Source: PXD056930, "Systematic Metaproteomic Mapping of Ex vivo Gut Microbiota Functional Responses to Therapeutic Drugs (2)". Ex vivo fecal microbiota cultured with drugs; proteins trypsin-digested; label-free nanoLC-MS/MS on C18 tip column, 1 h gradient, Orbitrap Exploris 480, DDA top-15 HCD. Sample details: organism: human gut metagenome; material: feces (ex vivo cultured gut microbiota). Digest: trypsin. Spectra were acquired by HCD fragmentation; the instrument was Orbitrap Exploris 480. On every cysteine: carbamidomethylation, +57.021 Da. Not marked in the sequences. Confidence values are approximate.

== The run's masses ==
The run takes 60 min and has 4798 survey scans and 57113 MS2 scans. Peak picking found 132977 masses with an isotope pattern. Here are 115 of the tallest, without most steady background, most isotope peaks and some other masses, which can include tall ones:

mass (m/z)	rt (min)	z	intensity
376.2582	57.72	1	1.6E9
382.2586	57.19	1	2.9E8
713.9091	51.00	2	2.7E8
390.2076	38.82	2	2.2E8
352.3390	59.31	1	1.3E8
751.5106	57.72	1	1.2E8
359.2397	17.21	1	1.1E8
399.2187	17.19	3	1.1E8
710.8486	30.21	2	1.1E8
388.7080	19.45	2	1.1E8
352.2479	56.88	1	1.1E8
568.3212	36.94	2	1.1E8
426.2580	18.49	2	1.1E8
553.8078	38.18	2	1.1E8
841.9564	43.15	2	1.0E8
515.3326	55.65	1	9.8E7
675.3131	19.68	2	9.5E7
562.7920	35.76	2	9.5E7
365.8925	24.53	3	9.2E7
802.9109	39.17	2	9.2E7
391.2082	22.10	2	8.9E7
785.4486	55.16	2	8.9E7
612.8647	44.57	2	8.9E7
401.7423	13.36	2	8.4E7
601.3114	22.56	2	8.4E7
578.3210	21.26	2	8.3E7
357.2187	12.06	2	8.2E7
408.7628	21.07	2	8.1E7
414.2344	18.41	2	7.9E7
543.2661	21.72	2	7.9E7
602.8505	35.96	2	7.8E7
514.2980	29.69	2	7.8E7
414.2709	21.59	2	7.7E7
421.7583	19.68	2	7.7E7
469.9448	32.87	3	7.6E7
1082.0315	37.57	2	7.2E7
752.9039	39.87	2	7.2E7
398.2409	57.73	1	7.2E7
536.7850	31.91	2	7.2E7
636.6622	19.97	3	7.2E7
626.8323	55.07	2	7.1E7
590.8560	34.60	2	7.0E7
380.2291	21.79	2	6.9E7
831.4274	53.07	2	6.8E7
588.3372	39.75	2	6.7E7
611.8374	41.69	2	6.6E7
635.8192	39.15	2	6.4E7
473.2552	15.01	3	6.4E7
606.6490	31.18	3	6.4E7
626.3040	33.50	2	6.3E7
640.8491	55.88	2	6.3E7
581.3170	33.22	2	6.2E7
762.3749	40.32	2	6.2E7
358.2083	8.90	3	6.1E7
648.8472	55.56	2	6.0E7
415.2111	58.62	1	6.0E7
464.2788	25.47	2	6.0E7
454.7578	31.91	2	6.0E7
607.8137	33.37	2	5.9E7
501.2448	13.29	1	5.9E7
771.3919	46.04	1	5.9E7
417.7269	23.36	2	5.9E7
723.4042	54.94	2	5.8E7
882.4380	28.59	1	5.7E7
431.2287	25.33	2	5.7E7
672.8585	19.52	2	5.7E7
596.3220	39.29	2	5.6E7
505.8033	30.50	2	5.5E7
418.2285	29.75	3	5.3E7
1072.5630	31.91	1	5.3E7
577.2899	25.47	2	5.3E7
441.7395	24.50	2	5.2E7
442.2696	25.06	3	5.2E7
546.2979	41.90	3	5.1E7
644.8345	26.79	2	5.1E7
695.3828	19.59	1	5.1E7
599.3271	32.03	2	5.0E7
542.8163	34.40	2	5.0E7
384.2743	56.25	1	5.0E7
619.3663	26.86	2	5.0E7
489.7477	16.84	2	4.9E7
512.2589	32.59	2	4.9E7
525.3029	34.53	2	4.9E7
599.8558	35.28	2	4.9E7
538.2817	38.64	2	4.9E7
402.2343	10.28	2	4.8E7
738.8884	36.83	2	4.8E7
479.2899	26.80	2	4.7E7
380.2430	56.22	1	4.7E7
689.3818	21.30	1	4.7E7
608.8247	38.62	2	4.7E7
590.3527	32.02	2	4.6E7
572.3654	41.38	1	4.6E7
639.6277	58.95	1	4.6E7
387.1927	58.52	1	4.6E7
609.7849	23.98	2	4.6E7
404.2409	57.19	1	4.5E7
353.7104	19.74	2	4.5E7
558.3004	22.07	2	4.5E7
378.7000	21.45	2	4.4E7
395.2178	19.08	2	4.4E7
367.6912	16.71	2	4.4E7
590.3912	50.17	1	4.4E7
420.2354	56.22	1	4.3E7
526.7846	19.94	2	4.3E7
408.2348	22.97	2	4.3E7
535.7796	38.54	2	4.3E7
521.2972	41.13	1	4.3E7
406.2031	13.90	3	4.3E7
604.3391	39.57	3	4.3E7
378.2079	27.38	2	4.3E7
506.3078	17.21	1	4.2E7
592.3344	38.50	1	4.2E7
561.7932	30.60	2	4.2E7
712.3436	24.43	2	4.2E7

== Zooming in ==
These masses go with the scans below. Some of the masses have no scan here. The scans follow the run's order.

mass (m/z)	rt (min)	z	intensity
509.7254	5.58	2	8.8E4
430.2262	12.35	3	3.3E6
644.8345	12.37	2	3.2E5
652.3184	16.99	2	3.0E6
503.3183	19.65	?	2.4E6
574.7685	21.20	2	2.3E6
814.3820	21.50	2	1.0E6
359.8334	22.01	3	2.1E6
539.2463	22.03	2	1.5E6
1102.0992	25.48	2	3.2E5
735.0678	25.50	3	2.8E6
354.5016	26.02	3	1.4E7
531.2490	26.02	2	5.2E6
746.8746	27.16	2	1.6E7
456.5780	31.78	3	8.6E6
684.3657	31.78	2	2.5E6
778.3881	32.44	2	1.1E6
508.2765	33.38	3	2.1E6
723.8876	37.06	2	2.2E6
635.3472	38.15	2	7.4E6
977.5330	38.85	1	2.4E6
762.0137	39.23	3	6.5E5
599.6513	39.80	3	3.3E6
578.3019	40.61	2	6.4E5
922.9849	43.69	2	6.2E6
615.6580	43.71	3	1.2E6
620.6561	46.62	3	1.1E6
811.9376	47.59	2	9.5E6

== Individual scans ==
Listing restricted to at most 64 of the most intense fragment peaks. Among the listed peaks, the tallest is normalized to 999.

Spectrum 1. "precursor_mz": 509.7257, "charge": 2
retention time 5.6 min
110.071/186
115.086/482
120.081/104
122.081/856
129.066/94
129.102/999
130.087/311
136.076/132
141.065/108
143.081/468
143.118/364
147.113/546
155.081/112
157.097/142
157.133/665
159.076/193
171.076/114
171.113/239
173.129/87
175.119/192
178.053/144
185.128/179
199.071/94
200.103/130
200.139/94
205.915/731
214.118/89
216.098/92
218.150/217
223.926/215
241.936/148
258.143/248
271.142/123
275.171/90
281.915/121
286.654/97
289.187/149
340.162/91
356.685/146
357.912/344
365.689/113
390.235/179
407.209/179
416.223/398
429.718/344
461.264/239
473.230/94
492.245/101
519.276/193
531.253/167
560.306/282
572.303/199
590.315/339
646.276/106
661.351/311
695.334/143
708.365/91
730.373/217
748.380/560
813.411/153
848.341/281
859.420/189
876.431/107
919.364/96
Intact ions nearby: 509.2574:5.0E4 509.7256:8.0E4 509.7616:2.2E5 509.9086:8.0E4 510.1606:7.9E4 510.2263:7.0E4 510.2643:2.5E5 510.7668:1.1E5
Putative peptide: VASDDDPSGR (fairly high, 90%)
Assigned peaks: 416.223 = y4, 143.118 = a2, 848.341 = y8, 258.143 = b3, 171.113 = b2, 175.119 = y1, 531.253 = y5, 646.276 = y6, 919.364 = y9

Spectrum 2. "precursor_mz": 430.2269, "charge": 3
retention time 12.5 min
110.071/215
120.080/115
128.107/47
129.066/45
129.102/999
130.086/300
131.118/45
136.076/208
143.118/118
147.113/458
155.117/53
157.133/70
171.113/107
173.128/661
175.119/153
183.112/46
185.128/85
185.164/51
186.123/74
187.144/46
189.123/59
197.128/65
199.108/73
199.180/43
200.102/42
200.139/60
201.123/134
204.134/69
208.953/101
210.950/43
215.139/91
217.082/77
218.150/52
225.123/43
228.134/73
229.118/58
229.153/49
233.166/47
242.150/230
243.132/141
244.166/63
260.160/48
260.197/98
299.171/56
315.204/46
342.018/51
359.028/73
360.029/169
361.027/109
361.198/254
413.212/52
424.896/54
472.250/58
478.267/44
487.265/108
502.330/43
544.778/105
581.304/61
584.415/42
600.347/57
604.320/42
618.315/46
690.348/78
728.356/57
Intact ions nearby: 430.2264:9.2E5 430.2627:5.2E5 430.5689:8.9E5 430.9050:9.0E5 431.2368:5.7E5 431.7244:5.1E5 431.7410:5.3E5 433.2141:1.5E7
Putative peptide: TVDGPSKKDWR (high, 99%)
Assigned peaks: 173.128 = a2, 361.198 = y2, 175.119 = y1, 201.123 = b2, 487.265 = y8++, 544.778 = y9++, 183.112 = b2-H2O, 604.320 = y4

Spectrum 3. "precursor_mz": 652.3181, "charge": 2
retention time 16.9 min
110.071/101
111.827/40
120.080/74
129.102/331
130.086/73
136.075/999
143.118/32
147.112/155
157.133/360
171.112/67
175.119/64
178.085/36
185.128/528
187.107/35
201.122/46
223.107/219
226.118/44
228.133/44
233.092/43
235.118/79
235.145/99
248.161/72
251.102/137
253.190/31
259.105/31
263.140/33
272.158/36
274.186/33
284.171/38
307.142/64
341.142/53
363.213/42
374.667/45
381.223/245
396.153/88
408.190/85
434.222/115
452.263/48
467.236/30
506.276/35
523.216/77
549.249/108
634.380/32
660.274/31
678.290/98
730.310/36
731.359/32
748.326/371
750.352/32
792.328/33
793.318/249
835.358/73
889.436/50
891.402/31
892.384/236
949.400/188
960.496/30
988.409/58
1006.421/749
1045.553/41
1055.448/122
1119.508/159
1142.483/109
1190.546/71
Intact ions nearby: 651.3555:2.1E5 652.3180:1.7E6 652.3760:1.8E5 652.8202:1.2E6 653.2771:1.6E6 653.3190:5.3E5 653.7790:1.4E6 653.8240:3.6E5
Putative peptide: IAIGGGSPQDTCK (fairly high, 90%); LAIGGGSPQDTCK (very low, 10%)
I/L variants: identical fragment masses.
Assigned peaks, taking the likeliest candidate: 1006.421 = y10, 185.128 = b2, 748.326 = y6, 157.133 = a2, 129.102 = y1-H2O, 892.384 = y8, 949.400 = y9, 1119.508 = y11, 147.112 = y1, 408.190 = y3, 523.216 = y4, 130.086 = y1-NH3, 835.358 = y7, 1190.546 = y12, 171.112 = internal IG, 307.142 = y2, 988.409 = y10-H2O, 341.142 = internal PQD, 374.667 = y6++, 228.133 = internal IGG, 226.118 = internal PQ, 730.310 = y6-H2O, 143.118 = internal IG-CO, 259.105 = internal GGGS

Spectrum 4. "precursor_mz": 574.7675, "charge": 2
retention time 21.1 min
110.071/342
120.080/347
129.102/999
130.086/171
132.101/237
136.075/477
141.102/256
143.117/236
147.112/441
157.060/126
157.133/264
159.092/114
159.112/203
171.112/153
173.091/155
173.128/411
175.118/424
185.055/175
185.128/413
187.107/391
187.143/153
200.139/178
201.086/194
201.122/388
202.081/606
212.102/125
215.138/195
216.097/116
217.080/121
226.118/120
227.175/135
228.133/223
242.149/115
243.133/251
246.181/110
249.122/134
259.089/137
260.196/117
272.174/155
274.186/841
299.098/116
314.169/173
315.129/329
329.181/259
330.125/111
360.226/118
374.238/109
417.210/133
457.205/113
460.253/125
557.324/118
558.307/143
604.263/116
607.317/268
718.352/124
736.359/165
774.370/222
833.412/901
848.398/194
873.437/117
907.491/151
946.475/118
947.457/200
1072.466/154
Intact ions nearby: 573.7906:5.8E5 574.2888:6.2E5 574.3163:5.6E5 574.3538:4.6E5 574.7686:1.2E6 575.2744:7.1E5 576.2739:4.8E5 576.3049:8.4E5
Putative peptide: SNNPEFADVR (high, 99%)
Assigned peaks: 833.412 = y7, 274.186 = y2, 202.081 = b2, 175.118 = y1, 120.080 = immonium F, 607.317 = y5, 947.457 = y8, 185.055 = b2-NH3, 736.359 = y6, 417.210 = y7++, 460.253 = y4, 718.352 = y6-H2O, 299.098 = b3-NH3

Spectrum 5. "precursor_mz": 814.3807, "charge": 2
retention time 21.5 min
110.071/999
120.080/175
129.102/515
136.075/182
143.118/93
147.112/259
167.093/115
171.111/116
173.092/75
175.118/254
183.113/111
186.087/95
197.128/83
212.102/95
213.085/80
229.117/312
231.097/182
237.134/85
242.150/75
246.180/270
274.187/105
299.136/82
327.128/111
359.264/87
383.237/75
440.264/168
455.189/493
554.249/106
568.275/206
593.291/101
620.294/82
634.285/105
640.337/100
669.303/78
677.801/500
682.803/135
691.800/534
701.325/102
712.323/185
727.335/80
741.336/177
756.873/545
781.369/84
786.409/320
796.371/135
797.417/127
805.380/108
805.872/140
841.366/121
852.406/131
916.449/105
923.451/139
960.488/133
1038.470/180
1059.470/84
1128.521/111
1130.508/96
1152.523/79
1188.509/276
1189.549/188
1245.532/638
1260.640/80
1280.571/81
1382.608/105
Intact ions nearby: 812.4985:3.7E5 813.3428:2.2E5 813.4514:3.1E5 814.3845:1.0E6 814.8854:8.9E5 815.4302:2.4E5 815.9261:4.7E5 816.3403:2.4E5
Putative peptide: KSETFSTAADNQTEV (fairly high, 90%)
Assigned peaks: 229.117 = y2-H2O, 1038.470 = b10, 120.080 = immonium F, 923.451 = b9, 682.803 = b13-NH3++, 852.406 = b8, 593.291 = b5, 781.369 = b7, 1280.571 = b12, 1152.523 = b11

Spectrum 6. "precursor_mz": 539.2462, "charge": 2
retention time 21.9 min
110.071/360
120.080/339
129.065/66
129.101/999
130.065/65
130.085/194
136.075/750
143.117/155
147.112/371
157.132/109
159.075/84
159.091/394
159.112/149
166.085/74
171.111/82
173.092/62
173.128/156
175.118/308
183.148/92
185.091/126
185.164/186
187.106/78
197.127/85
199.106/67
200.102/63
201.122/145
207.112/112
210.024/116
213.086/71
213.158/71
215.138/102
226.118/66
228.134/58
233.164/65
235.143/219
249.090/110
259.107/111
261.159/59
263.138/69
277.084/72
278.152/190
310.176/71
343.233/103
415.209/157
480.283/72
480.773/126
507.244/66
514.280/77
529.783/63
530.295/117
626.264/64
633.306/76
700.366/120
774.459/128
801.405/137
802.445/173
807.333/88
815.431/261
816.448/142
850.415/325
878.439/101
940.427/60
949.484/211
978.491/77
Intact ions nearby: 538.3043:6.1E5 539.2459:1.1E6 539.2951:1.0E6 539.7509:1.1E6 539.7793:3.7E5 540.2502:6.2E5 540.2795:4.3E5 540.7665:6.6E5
Putative peptide: M[+15.9949]ETWVHMK (high, 99%)
Assigned peaks: 129.101 = y1-H2O, 159.091 = immonium W, 147.112 = y1, 110.071 = immonium H, 130.085 = y1-NH3, 278.152 = y2, 415.209 = y3, 801.405 = y6, 249.090 = a2, 514.280 = y4, 277.084 = b2, 213.086 = b2-CH4SO, 507.244 = prec-CH4SO++

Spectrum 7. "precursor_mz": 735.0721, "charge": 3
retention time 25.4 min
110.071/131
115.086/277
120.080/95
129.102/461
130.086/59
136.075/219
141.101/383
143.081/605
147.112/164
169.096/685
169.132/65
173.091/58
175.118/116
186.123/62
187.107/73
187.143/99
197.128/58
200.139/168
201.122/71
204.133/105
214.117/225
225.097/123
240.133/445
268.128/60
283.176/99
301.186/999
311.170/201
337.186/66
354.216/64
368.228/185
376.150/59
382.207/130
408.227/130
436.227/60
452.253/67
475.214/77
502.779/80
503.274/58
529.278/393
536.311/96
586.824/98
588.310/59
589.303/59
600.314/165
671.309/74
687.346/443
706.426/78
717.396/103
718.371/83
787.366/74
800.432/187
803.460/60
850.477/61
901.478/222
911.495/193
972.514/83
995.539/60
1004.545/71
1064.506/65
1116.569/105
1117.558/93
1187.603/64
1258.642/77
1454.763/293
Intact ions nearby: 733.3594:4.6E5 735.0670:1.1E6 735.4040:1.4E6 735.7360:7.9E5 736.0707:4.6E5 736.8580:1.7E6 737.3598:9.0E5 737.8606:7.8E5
Putative peptide: AAAPAPAAKPVAAGSATISAPMPGK (high, 99%)
Assigned peaks: 301.186 = y3, 169.096 = internal AP, 143.081 = b2, 129.102 = y1-H2O, 240.133 = internal AAP, 687.346 = y7, 529.278 = y5, 141.101 = internal AP-CO, 1454.763 = y16, 115.086 = a2, 214.117 = b3, 901.478 = y9, 311.170 = b4, 911.495 = y20++, 800.432 = y8, 368.228 = internal PAAK, 200.139 = internal AK, 600.314 = y6, 147.112 = y1, 382.207 = b5, 1116.569 = y12, 204.133 = y2, 283.176 = y3-H2O, 972.514 = y10, 1258.642 = y14, 187.107 = y2-NH3, 201.122 = internal IS, 337.186 = internal APAP, 169.132 = internal PV-CO, 1187.603 = y13, 186.123 = a3, 995.539 = y22++, 130.086 = y1-NH3, 173.091 = internal AT, 197.128 = internal PV

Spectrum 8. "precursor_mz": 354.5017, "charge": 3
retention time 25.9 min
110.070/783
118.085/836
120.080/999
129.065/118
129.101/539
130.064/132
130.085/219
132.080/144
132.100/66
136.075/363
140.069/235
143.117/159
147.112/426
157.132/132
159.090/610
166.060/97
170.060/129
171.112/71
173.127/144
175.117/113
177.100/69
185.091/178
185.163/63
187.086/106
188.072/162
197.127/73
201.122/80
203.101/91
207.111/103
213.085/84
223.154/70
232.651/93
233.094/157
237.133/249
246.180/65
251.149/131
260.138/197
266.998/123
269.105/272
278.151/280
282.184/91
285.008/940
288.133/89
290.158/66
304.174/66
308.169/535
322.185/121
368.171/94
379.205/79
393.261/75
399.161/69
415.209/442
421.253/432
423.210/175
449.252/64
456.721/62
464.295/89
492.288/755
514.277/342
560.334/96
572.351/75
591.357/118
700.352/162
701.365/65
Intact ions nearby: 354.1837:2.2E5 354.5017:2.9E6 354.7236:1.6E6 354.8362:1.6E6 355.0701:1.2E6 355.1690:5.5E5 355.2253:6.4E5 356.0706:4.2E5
Compared with scan 6, this peptide measures about 15.99 Da lighter. Shared peaks include that scan's y1, y2, y3 and y4.
Putative peptide: METWVHMK (high, 99%)
Assigned peaks: 110.070 = immonium H, 159.090 = immonium W, 129.101 = y1-H2O, 415.209 = y3, 147.112 = y1, 514.277 = y4, 278.151 = y2, 130.085 = y1-NH3, 260.138 = y2-H2O, 423.210 = internal WVH, 700.352 = y5, 233.094 = a2, 368.171 = internal VHM, 456.721 = y7-H2O++

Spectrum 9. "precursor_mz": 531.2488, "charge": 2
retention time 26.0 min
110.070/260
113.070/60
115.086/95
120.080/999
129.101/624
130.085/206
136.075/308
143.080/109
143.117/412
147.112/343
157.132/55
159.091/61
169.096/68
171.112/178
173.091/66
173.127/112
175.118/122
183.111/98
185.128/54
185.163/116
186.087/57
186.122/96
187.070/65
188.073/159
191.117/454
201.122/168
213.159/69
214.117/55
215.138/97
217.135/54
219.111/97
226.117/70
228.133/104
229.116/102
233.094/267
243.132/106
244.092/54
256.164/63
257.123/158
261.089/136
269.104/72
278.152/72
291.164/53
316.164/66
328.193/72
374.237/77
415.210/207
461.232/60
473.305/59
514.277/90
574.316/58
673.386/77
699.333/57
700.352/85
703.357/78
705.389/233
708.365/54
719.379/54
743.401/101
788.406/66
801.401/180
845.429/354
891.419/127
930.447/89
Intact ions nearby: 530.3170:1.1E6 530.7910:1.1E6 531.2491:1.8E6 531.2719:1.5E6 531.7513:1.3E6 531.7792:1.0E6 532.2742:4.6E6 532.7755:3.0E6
Same neutral mass as scan 8, in a different charge state and at about the same time. The peaks in common include that scan's y1, y2, y3, y4 and y5.
Putative peptide: METWVHMK (high, 99%)
Assigned peaks: 129.101 = y1-H2O, 147.112 = y1, 233.094 = a2, 110.070 = immonium H, 415.210 = y3, 130.085 = y1-NH3, 801.401 = y6, 261.089 = b2, 514.277 = y4, 930.447 = y7, 700.352 = y5, 278.152 = y2, 159.091 = immonium W

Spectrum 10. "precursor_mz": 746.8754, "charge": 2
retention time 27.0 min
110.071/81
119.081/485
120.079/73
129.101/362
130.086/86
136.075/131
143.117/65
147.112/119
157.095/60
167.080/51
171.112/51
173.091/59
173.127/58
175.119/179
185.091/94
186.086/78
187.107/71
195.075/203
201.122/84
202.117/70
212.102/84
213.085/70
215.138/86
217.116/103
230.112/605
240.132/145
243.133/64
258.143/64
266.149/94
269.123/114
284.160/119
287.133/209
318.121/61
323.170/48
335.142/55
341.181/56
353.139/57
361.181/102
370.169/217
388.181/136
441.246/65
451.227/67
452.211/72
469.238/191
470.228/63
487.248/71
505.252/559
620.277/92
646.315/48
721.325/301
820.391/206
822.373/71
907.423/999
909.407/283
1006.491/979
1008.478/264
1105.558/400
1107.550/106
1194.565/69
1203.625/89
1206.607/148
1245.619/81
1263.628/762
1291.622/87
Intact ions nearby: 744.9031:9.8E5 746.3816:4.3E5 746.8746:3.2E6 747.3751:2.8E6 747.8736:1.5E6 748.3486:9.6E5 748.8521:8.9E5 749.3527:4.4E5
Putative peptide: TQGTVVSVTDGICR (high, 99%)
Assigned peaks: 907.423 = y8, 1006.491 = y9, 1263.628 = y12, 230.112 = b2, 505.252 = y4, 1105.558 = y10, 721.325 = y6, 370.169 = b4-H2O, 287.133 = b3, 820.391 = y7, 469.238 = b5-H2O, 175.119 = y1, 1206.607 = y11, 240.132 = internal GTV-H2O, 388.181 = b4, 269.123 = b3-H2O, 620.277 = y5, 201.122 = internal TV, 212.102 = b2-H2O, 1245.619 = y12-H2O, 186.086 = internal QG, 187.107 = internal VS, 487.248 = b5, 213.085 = b2-NH3, 202.117 = a2, 143.117 = internal GI-CO, 258.143 = internal GTV, 318.121 = y2-NH3, 173.127 = internal TV-CO, 171.112 = internal GI

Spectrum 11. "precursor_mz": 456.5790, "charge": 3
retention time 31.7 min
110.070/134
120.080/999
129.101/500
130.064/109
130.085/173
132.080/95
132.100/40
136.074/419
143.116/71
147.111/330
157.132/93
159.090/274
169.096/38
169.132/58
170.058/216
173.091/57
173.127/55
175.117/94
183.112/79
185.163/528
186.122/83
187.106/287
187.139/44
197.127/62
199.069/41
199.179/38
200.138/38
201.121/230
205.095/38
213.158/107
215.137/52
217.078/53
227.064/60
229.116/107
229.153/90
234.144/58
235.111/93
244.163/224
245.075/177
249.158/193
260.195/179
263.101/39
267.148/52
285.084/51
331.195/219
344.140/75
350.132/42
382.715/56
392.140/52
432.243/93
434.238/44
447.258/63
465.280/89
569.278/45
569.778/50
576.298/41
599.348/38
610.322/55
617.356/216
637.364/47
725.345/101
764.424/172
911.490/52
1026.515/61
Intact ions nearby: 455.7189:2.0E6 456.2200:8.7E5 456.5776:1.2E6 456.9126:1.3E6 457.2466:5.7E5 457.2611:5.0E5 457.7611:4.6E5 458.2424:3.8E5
Putative peptide: LVEDFFGKTPSK (high, 99%)
Assigned peaks: 120.080 = immonium F, 185.163 = a2, 129.101 = y1-H2O, 147.111 = y1, 331.195 = y3, 617.356 = y6, 130.085 = y1-NH3, 764.424 = y7, 213.158 = b2, 432.243 = y4, 344.140 = internal VED, 1026.515 = y9, 234.144 = y2, 382.715 = y7++, 392.140 = internal EDF, 911.490 = y8, 569.778 = y10-H2O++ 13C, 569.278 = y10-H2O++, 434.238 = internal FGKT, 599.348 = y6-H2O

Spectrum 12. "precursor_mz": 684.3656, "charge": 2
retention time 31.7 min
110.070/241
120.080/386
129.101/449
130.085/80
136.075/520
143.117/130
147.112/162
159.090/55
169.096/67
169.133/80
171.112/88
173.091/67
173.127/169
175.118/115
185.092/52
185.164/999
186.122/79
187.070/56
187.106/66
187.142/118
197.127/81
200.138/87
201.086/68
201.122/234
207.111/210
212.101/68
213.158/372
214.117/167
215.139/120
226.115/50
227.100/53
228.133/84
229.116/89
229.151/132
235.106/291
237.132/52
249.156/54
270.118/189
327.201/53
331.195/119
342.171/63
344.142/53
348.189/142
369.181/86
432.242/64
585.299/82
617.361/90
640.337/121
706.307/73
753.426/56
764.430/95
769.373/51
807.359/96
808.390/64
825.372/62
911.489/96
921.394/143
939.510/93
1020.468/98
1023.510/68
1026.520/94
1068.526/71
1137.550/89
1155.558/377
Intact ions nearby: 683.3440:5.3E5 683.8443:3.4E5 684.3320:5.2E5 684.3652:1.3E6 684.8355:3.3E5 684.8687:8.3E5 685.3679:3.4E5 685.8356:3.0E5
The same neutral mass as scan 11, at another charge and at about the same time. Recurring here: scan 11's b2, y1, y3, y4, y6, y7, y8 and y9.
Putative peptide: LVEDFFGKTPSK (high, 99%)
Assigned peaks: 185.164 = a2, 129.101 = y1-H2O, 120.080 = immonium F, 1155.558 = y10, 213.158 = b2, 147.112 = y1, 331.195 = y3, 911.489 = y8, 764.430 = y7, 1026.520 = y9, 617.361 = y6, 1137.550 = y10-H2O, 130.085 = y1-NH3, 808.390 = b7, 432.242 = y4, 327.201 = internal KTP, 344.142 = internal VED

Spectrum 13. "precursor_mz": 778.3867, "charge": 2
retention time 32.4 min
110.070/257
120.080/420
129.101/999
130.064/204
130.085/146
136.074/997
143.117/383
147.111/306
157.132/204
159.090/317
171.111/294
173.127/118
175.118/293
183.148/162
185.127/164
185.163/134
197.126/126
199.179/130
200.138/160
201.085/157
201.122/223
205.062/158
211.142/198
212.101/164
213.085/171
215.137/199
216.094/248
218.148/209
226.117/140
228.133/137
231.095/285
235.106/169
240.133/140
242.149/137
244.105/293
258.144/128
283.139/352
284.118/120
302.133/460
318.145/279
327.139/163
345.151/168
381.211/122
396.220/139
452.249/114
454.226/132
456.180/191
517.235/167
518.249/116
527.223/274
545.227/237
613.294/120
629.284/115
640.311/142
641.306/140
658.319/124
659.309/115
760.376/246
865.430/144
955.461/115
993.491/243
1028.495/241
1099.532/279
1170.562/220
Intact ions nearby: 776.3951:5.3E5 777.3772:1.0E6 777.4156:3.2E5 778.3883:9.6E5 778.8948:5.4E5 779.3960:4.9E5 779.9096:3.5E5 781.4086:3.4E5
Putative peptide: GLSQAAYNEGLAYAK (high, 99%)
Assigned peaks: 129.101 = y1-H2O, 136.074 = immonium Y, 143.117 = a2, 147.111 = y1, 171.111 = b2, 1099.532 = y10, 1028.495 = y9, 201.122 = y2-NH3, 1170.562 = y11, 218.148 = y2, 200.138 = y2-H2O, 130.085 = y1-NH3, 865.430 = y8, 641.306 = y12-NH3++, 240.133 = b3-H2O, 242.149 = internal GLA, 258.144 = b3, 381.211 = y3, 452.249 = y4

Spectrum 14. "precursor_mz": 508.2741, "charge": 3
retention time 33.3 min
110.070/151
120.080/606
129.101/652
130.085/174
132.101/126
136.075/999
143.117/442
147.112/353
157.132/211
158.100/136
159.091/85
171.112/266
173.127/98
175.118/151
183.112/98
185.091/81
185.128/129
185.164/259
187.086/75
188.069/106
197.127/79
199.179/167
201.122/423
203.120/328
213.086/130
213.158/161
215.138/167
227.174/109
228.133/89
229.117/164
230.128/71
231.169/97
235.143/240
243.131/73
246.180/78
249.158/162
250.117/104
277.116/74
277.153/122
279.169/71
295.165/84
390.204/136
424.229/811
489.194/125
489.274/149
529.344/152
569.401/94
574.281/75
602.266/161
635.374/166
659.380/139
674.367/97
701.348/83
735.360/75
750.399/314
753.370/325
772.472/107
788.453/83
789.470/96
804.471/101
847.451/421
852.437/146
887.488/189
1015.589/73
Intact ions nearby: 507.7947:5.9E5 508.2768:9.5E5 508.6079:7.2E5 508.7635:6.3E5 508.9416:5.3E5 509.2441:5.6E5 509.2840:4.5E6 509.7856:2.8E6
Putative peptide: MVNYKDLGLVNTR (fairly high, 90%)
Assigned peaks: 136.075 = immonium Y, 203.120 = a2, 887.488 = y8, 175.118 = y1, 489.274 = y4, 659.380 = y6, 390.204 = y3, 772.472 = y7, 1015.589 = y9

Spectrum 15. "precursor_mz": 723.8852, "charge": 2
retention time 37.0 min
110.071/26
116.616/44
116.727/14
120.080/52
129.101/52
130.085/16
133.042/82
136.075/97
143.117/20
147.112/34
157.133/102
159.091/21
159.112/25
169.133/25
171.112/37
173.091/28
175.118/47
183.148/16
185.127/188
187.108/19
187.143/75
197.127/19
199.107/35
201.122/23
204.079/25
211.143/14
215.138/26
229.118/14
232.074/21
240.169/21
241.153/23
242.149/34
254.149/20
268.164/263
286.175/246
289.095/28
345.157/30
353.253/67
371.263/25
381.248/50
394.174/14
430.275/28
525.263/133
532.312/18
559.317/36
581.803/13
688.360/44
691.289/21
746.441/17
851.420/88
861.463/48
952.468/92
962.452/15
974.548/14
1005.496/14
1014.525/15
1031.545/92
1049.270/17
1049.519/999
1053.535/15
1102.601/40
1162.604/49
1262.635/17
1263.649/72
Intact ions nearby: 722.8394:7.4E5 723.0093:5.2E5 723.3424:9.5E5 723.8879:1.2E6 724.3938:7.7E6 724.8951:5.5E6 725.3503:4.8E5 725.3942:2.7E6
Putative peptide: ALCAGIDTLANTVK (fairly high, 90%)
Assigned peaks: 185.127 = b2, 157.133 = a2, 133.042 = immonium C(cam), 129.101 = y1-H2O, 861.463 = y8, 688.360 = y13++, 1102.601 = y11, 147.112 = y1, 345.157 = b3, 532.312 = y5, 746.441 = y7, 1262.635 = y12, 130.085 = y1-NH3, 974.548 = y9
Apparently also in the isolation window: LATLPTYEEAIAR (2+, m/z 724.39): 175.118 = y1, 286.175 = b3, 430.275 = y4, 559.317 = y5, 851.420 = y7, 952.468 = y8, 1049.519 = y9, 1162.604 = y10, 1263.649 = y11

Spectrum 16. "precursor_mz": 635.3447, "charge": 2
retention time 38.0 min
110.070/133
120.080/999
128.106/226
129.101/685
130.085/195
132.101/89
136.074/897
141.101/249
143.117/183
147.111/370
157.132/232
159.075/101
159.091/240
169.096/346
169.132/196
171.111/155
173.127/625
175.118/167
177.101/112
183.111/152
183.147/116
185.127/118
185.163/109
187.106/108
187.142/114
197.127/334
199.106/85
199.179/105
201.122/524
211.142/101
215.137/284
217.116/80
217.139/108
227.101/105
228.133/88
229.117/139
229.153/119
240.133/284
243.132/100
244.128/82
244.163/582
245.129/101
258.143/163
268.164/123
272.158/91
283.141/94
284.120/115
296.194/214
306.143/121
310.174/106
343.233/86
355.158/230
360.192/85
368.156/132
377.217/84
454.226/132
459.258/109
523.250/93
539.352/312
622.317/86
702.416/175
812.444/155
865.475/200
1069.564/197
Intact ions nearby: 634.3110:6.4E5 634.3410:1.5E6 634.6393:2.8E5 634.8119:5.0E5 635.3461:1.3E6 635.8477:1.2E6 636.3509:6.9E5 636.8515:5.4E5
Putative peptide: no reliable match

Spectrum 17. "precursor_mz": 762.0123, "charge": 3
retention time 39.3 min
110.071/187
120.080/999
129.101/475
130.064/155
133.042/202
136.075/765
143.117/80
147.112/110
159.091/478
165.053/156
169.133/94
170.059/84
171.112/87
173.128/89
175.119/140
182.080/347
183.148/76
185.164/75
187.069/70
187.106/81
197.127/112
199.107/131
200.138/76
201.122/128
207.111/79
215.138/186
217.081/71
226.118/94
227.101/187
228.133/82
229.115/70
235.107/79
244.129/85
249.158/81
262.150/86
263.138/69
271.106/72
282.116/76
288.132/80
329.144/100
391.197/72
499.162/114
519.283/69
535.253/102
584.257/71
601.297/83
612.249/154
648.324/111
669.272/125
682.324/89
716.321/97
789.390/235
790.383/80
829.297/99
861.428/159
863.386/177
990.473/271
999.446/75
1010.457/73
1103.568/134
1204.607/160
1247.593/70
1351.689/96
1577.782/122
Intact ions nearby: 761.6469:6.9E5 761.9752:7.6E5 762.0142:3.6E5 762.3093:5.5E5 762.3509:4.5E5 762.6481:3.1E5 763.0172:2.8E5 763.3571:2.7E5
Putative peptide: WTCDGSPEFTIENVEKESR (high, 99%)
Assigned peaks: 120.080 = immonium F, 159.091 = immonium W, 990.473 = y8, 789.390 = y13++, 133.042 = immonium C(cam), 1204.607 = y10, 861.428 = y7, 175.119 = y1, 1103.568 = y9, 1577.782 = y13, 648.324 = y5, 1351.689 = y11, 262.150 = y2, 288.132 = b2, 391.197 = y3, 519.283 = y4

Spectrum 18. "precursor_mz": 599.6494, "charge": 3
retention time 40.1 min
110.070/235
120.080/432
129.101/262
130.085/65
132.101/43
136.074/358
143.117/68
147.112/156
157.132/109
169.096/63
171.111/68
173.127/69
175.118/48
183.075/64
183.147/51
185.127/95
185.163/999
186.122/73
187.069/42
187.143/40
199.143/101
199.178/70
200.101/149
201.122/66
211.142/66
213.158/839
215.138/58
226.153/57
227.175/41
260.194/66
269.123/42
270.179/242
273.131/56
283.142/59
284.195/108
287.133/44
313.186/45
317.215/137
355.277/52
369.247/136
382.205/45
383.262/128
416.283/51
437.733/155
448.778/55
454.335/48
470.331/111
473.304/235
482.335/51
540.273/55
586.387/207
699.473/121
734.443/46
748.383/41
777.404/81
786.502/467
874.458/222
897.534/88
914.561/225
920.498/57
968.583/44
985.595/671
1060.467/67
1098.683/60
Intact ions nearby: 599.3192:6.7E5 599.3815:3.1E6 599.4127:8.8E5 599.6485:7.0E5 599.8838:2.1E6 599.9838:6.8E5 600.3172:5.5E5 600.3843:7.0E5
Putative peptide: KETIEFEGETYPLLK (fairly high, 90%)
Assigned peaks: 120.080 = immonium F, 136.074 = immonium Y, 129.101 = y1-H2O, 147.112 = y1, 470.331 = y4, 260.194 = y2, 130.085 = y1-NH3, 920.498 = y8, 734.443 = y6, 748.383 = b6, 187.143 = y3++

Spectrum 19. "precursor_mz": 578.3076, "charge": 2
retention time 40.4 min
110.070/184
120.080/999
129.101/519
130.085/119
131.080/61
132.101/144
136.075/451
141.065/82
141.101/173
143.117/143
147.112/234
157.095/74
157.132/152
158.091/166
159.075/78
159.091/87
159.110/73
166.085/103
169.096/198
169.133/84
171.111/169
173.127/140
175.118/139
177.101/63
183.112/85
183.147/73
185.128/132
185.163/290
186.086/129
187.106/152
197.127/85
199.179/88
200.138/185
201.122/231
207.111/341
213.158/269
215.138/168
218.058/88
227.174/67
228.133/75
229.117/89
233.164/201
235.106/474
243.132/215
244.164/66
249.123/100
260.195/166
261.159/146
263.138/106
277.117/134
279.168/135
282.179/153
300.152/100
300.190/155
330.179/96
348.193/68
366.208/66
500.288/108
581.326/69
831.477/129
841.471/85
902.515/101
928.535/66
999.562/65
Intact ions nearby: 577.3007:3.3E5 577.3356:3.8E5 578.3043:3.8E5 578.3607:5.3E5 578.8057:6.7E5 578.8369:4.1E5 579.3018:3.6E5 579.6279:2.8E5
Putative peptide: NAEFLASYIK (high, 98%)
Assigned peaks: 120.080 = immonium F, 129.101 = y1-H2O, 136.075 = immonium Y, 147.112 = y1, 158.091 = a2, 260.195 = y2, 186.086 = b2, 130.085 = y1-NH3, 841.471 = y7, 581.326 = y5

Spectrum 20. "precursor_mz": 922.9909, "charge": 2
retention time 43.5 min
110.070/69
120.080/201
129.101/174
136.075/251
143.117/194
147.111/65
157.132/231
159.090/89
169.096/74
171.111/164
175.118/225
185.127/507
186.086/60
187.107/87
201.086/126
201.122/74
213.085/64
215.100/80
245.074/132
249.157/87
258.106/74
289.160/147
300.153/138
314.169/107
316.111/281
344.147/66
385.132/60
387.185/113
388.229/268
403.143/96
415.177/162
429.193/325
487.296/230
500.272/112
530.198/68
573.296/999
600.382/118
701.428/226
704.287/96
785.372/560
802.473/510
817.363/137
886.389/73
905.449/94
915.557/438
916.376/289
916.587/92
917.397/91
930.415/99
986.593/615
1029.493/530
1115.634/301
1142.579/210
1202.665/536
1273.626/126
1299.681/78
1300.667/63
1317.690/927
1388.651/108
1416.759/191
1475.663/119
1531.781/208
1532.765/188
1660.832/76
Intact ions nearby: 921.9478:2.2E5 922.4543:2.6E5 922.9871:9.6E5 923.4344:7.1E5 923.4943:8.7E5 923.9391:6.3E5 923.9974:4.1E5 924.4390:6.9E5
Putative peptide: IAEDVDSEALTTLVVNR (fairly high, 90%)
Assigned peaks: 1317.690 = y12, 986.593 = y9, 1202.665 = y11, 802.473 = y7, 185.127 = b2, 915.557 = y8, 429.193 = b4, 1115.634 = y10, 316.111 = internal AED, 388.229 = y3, 157.132 = a2, 487.296 = y4, 701.428 = y6, 175.118 = y1, 1531.781 = y14, 1416.759 = y13, 415.177 = internal AEDV, 289.160 = y2, 245.074 = internal ED, 201.086 = internal AE, 600.382 = y5, 314.169 = b3, 403.143 = internal DSEA, 187.107 = internal DV-CO, 215.100 = internal DV, 1299.681 = y12-H2O, 1660.832 = y15, 1300.667 = y12-NH3

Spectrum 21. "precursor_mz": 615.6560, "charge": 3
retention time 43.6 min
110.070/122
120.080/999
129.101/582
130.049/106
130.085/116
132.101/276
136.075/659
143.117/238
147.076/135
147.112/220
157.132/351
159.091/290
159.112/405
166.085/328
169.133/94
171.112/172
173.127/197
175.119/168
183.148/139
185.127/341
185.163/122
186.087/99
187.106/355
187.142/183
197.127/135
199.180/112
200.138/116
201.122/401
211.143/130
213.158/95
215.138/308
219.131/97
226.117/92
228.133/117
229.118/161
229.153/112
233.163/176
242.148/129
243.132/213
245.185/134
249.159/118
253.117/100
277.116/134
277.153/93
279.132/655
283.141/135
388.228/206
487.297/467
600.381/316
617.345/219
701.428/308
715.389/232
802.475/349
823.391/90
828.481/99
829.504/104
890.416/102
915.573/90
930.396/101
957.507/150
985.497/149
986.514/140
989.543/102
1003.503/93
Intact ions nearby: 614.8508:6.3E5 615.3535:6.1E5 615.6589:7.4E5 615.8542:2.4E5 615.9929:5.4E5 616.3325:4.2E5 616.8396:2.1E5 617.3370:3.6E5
Same neutral mass as scan 20, in a different charge state and at about the same time. Recurring here: scan 20's b2, y1, y3, y4, y5, y6 and y7.
Putative peptide: IAEDVDSEALTTLVVNR (high, 99%)
Assigned peaks: 487.297 = y4, 157.132 = a2, 802.475 = y7, 185.127 = b2, 600.381 = y5, 701.428 = y6, 388.228 = y3, 175.119 = y1, 930.396 = b9

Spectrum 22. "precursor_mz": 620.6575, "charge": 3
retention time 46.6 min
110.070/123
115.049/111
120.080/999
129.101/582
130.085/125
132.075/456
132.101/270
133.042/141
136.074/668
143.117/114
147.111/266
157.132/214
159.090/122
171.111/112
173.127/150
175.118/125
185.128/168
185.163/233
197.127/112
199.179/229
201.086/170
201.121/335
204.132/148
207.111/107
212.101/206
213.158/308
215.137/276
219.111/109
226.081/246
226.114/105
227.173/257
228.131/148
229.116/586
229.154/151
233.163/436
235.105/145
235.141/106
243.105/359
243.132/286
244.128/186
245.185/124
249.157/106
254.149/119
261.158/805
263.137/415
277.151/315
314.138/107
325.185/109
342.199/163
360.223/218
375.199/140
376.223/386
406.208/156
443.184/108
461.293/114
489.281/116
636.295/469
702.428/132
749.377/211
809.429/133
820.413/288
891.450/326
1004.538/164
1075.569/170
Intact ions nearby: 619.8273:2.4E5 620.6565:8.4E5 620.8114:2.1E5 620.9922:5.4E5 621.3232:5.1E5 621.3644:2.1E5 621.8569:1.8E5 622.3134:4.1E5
Putative peptide: NQAEVDKALAAITECVK (high, 99%)
Assigned peaks: 129.101 = y1-H2O, 636.295 = y5, 243.105 = b2, 891.450 = y8, 820.413 = y7, 147.111 = y1, 226.081 = b2-NH3, 749.377 = y6, 1075.569 = y10, 1004.538 = y9, 406.208 = y3, 229.154 = y2-NH3, 133.042 = immonium C(cam), 375.199 = y6++, 809.429 = y15++, 130.085 = y1-NH3, 443.184 = b4, 314.138 = b3

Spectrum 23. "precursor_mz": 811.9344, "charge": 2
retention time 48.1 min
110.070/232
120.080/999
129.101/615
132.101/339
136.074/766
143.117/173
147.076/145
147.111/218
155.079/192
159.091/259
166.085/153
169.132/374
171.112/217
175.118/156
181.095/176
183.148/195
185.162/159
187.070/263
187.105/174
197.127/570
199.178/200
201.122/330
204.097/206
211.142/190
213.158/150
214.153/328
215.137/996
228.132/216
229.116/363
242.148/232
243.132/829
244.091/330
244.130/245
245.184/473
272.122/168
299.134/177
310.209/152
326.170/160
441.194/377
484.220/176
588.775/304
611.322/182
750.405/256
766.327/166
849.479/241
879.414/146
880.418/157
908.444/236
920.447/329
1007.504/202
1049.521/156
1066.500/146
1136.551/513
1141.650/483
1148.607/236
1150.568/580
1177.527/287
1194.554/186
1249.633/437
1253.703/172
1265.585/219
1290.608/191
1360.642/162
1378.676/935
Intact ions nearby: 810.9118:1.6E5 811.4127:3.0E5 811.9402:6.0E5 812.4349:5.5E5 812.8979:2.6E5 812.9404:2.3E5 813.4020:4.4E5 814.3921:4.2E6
Putative peptide: IESGIIHVGDEVEIL (high, 99%)
Assigned peaks: 215.137 = a2, 1378.676 = b13, 243.132 = b2, 1150.568 = b11, 245.184 = y2, 1249.633 = b12, 132.101 = y1, 750.405 = b7, 849.479 = b8, 110.070 = immonium H, 272.122 = internal VGD

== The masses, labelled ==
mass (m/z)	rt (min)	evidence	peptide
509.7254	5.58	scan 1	VASDDDPSGR
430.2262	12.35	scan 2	TVDGPSKKDWR
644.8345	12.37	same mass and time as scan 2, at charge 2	TVDGPSKKDWR
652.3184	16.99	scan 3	IAIGGGSPQDTCK
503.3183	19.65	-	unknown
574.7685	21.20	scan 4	SNNPEFADVR
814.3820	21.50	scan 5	KSETFSTAADNQTEV
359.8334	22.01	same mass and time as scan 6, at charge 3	M[+15.9949]ETWVHMK
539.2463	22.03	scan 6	M[+15.9949]ETWVHMK
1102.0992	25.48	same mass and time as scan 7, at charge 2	AAAPAPAAKPVAAGSATISAPMPGK
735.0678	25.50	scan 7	AAAPAPAAKPVAAGSATISAPMPGK
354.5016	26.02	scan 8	METWVHMK
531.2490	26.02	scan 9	METWVHMK
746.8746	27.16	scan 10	TQGTVVSVTDGICR
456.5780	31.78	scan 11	LVEDFFGKTPSK
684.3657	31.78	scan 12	LVEDFFGKTPSK
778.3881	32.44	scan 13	GLSQAAYNEGLAYAK
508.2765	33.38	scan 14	MVNYKDLGLVNTR
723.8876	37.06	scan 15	ALCAGIDTLANTVK
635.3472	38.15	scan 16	unknown
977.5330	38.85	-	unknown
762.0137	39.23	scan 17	WTCDGSPEFTIENVEKESR
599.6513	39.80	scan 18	KETIEFEGETYPLLK
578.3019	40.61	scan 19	NAEFLASYIK
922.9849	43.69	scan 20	IAEDVDSEALTTLVVNR
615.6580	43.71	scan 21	IAEDVDSEALTTLVVNR
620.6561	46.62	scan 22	NQAEVDKALAAITECVK
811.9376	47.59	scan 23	IESGIIHVGDEVEIL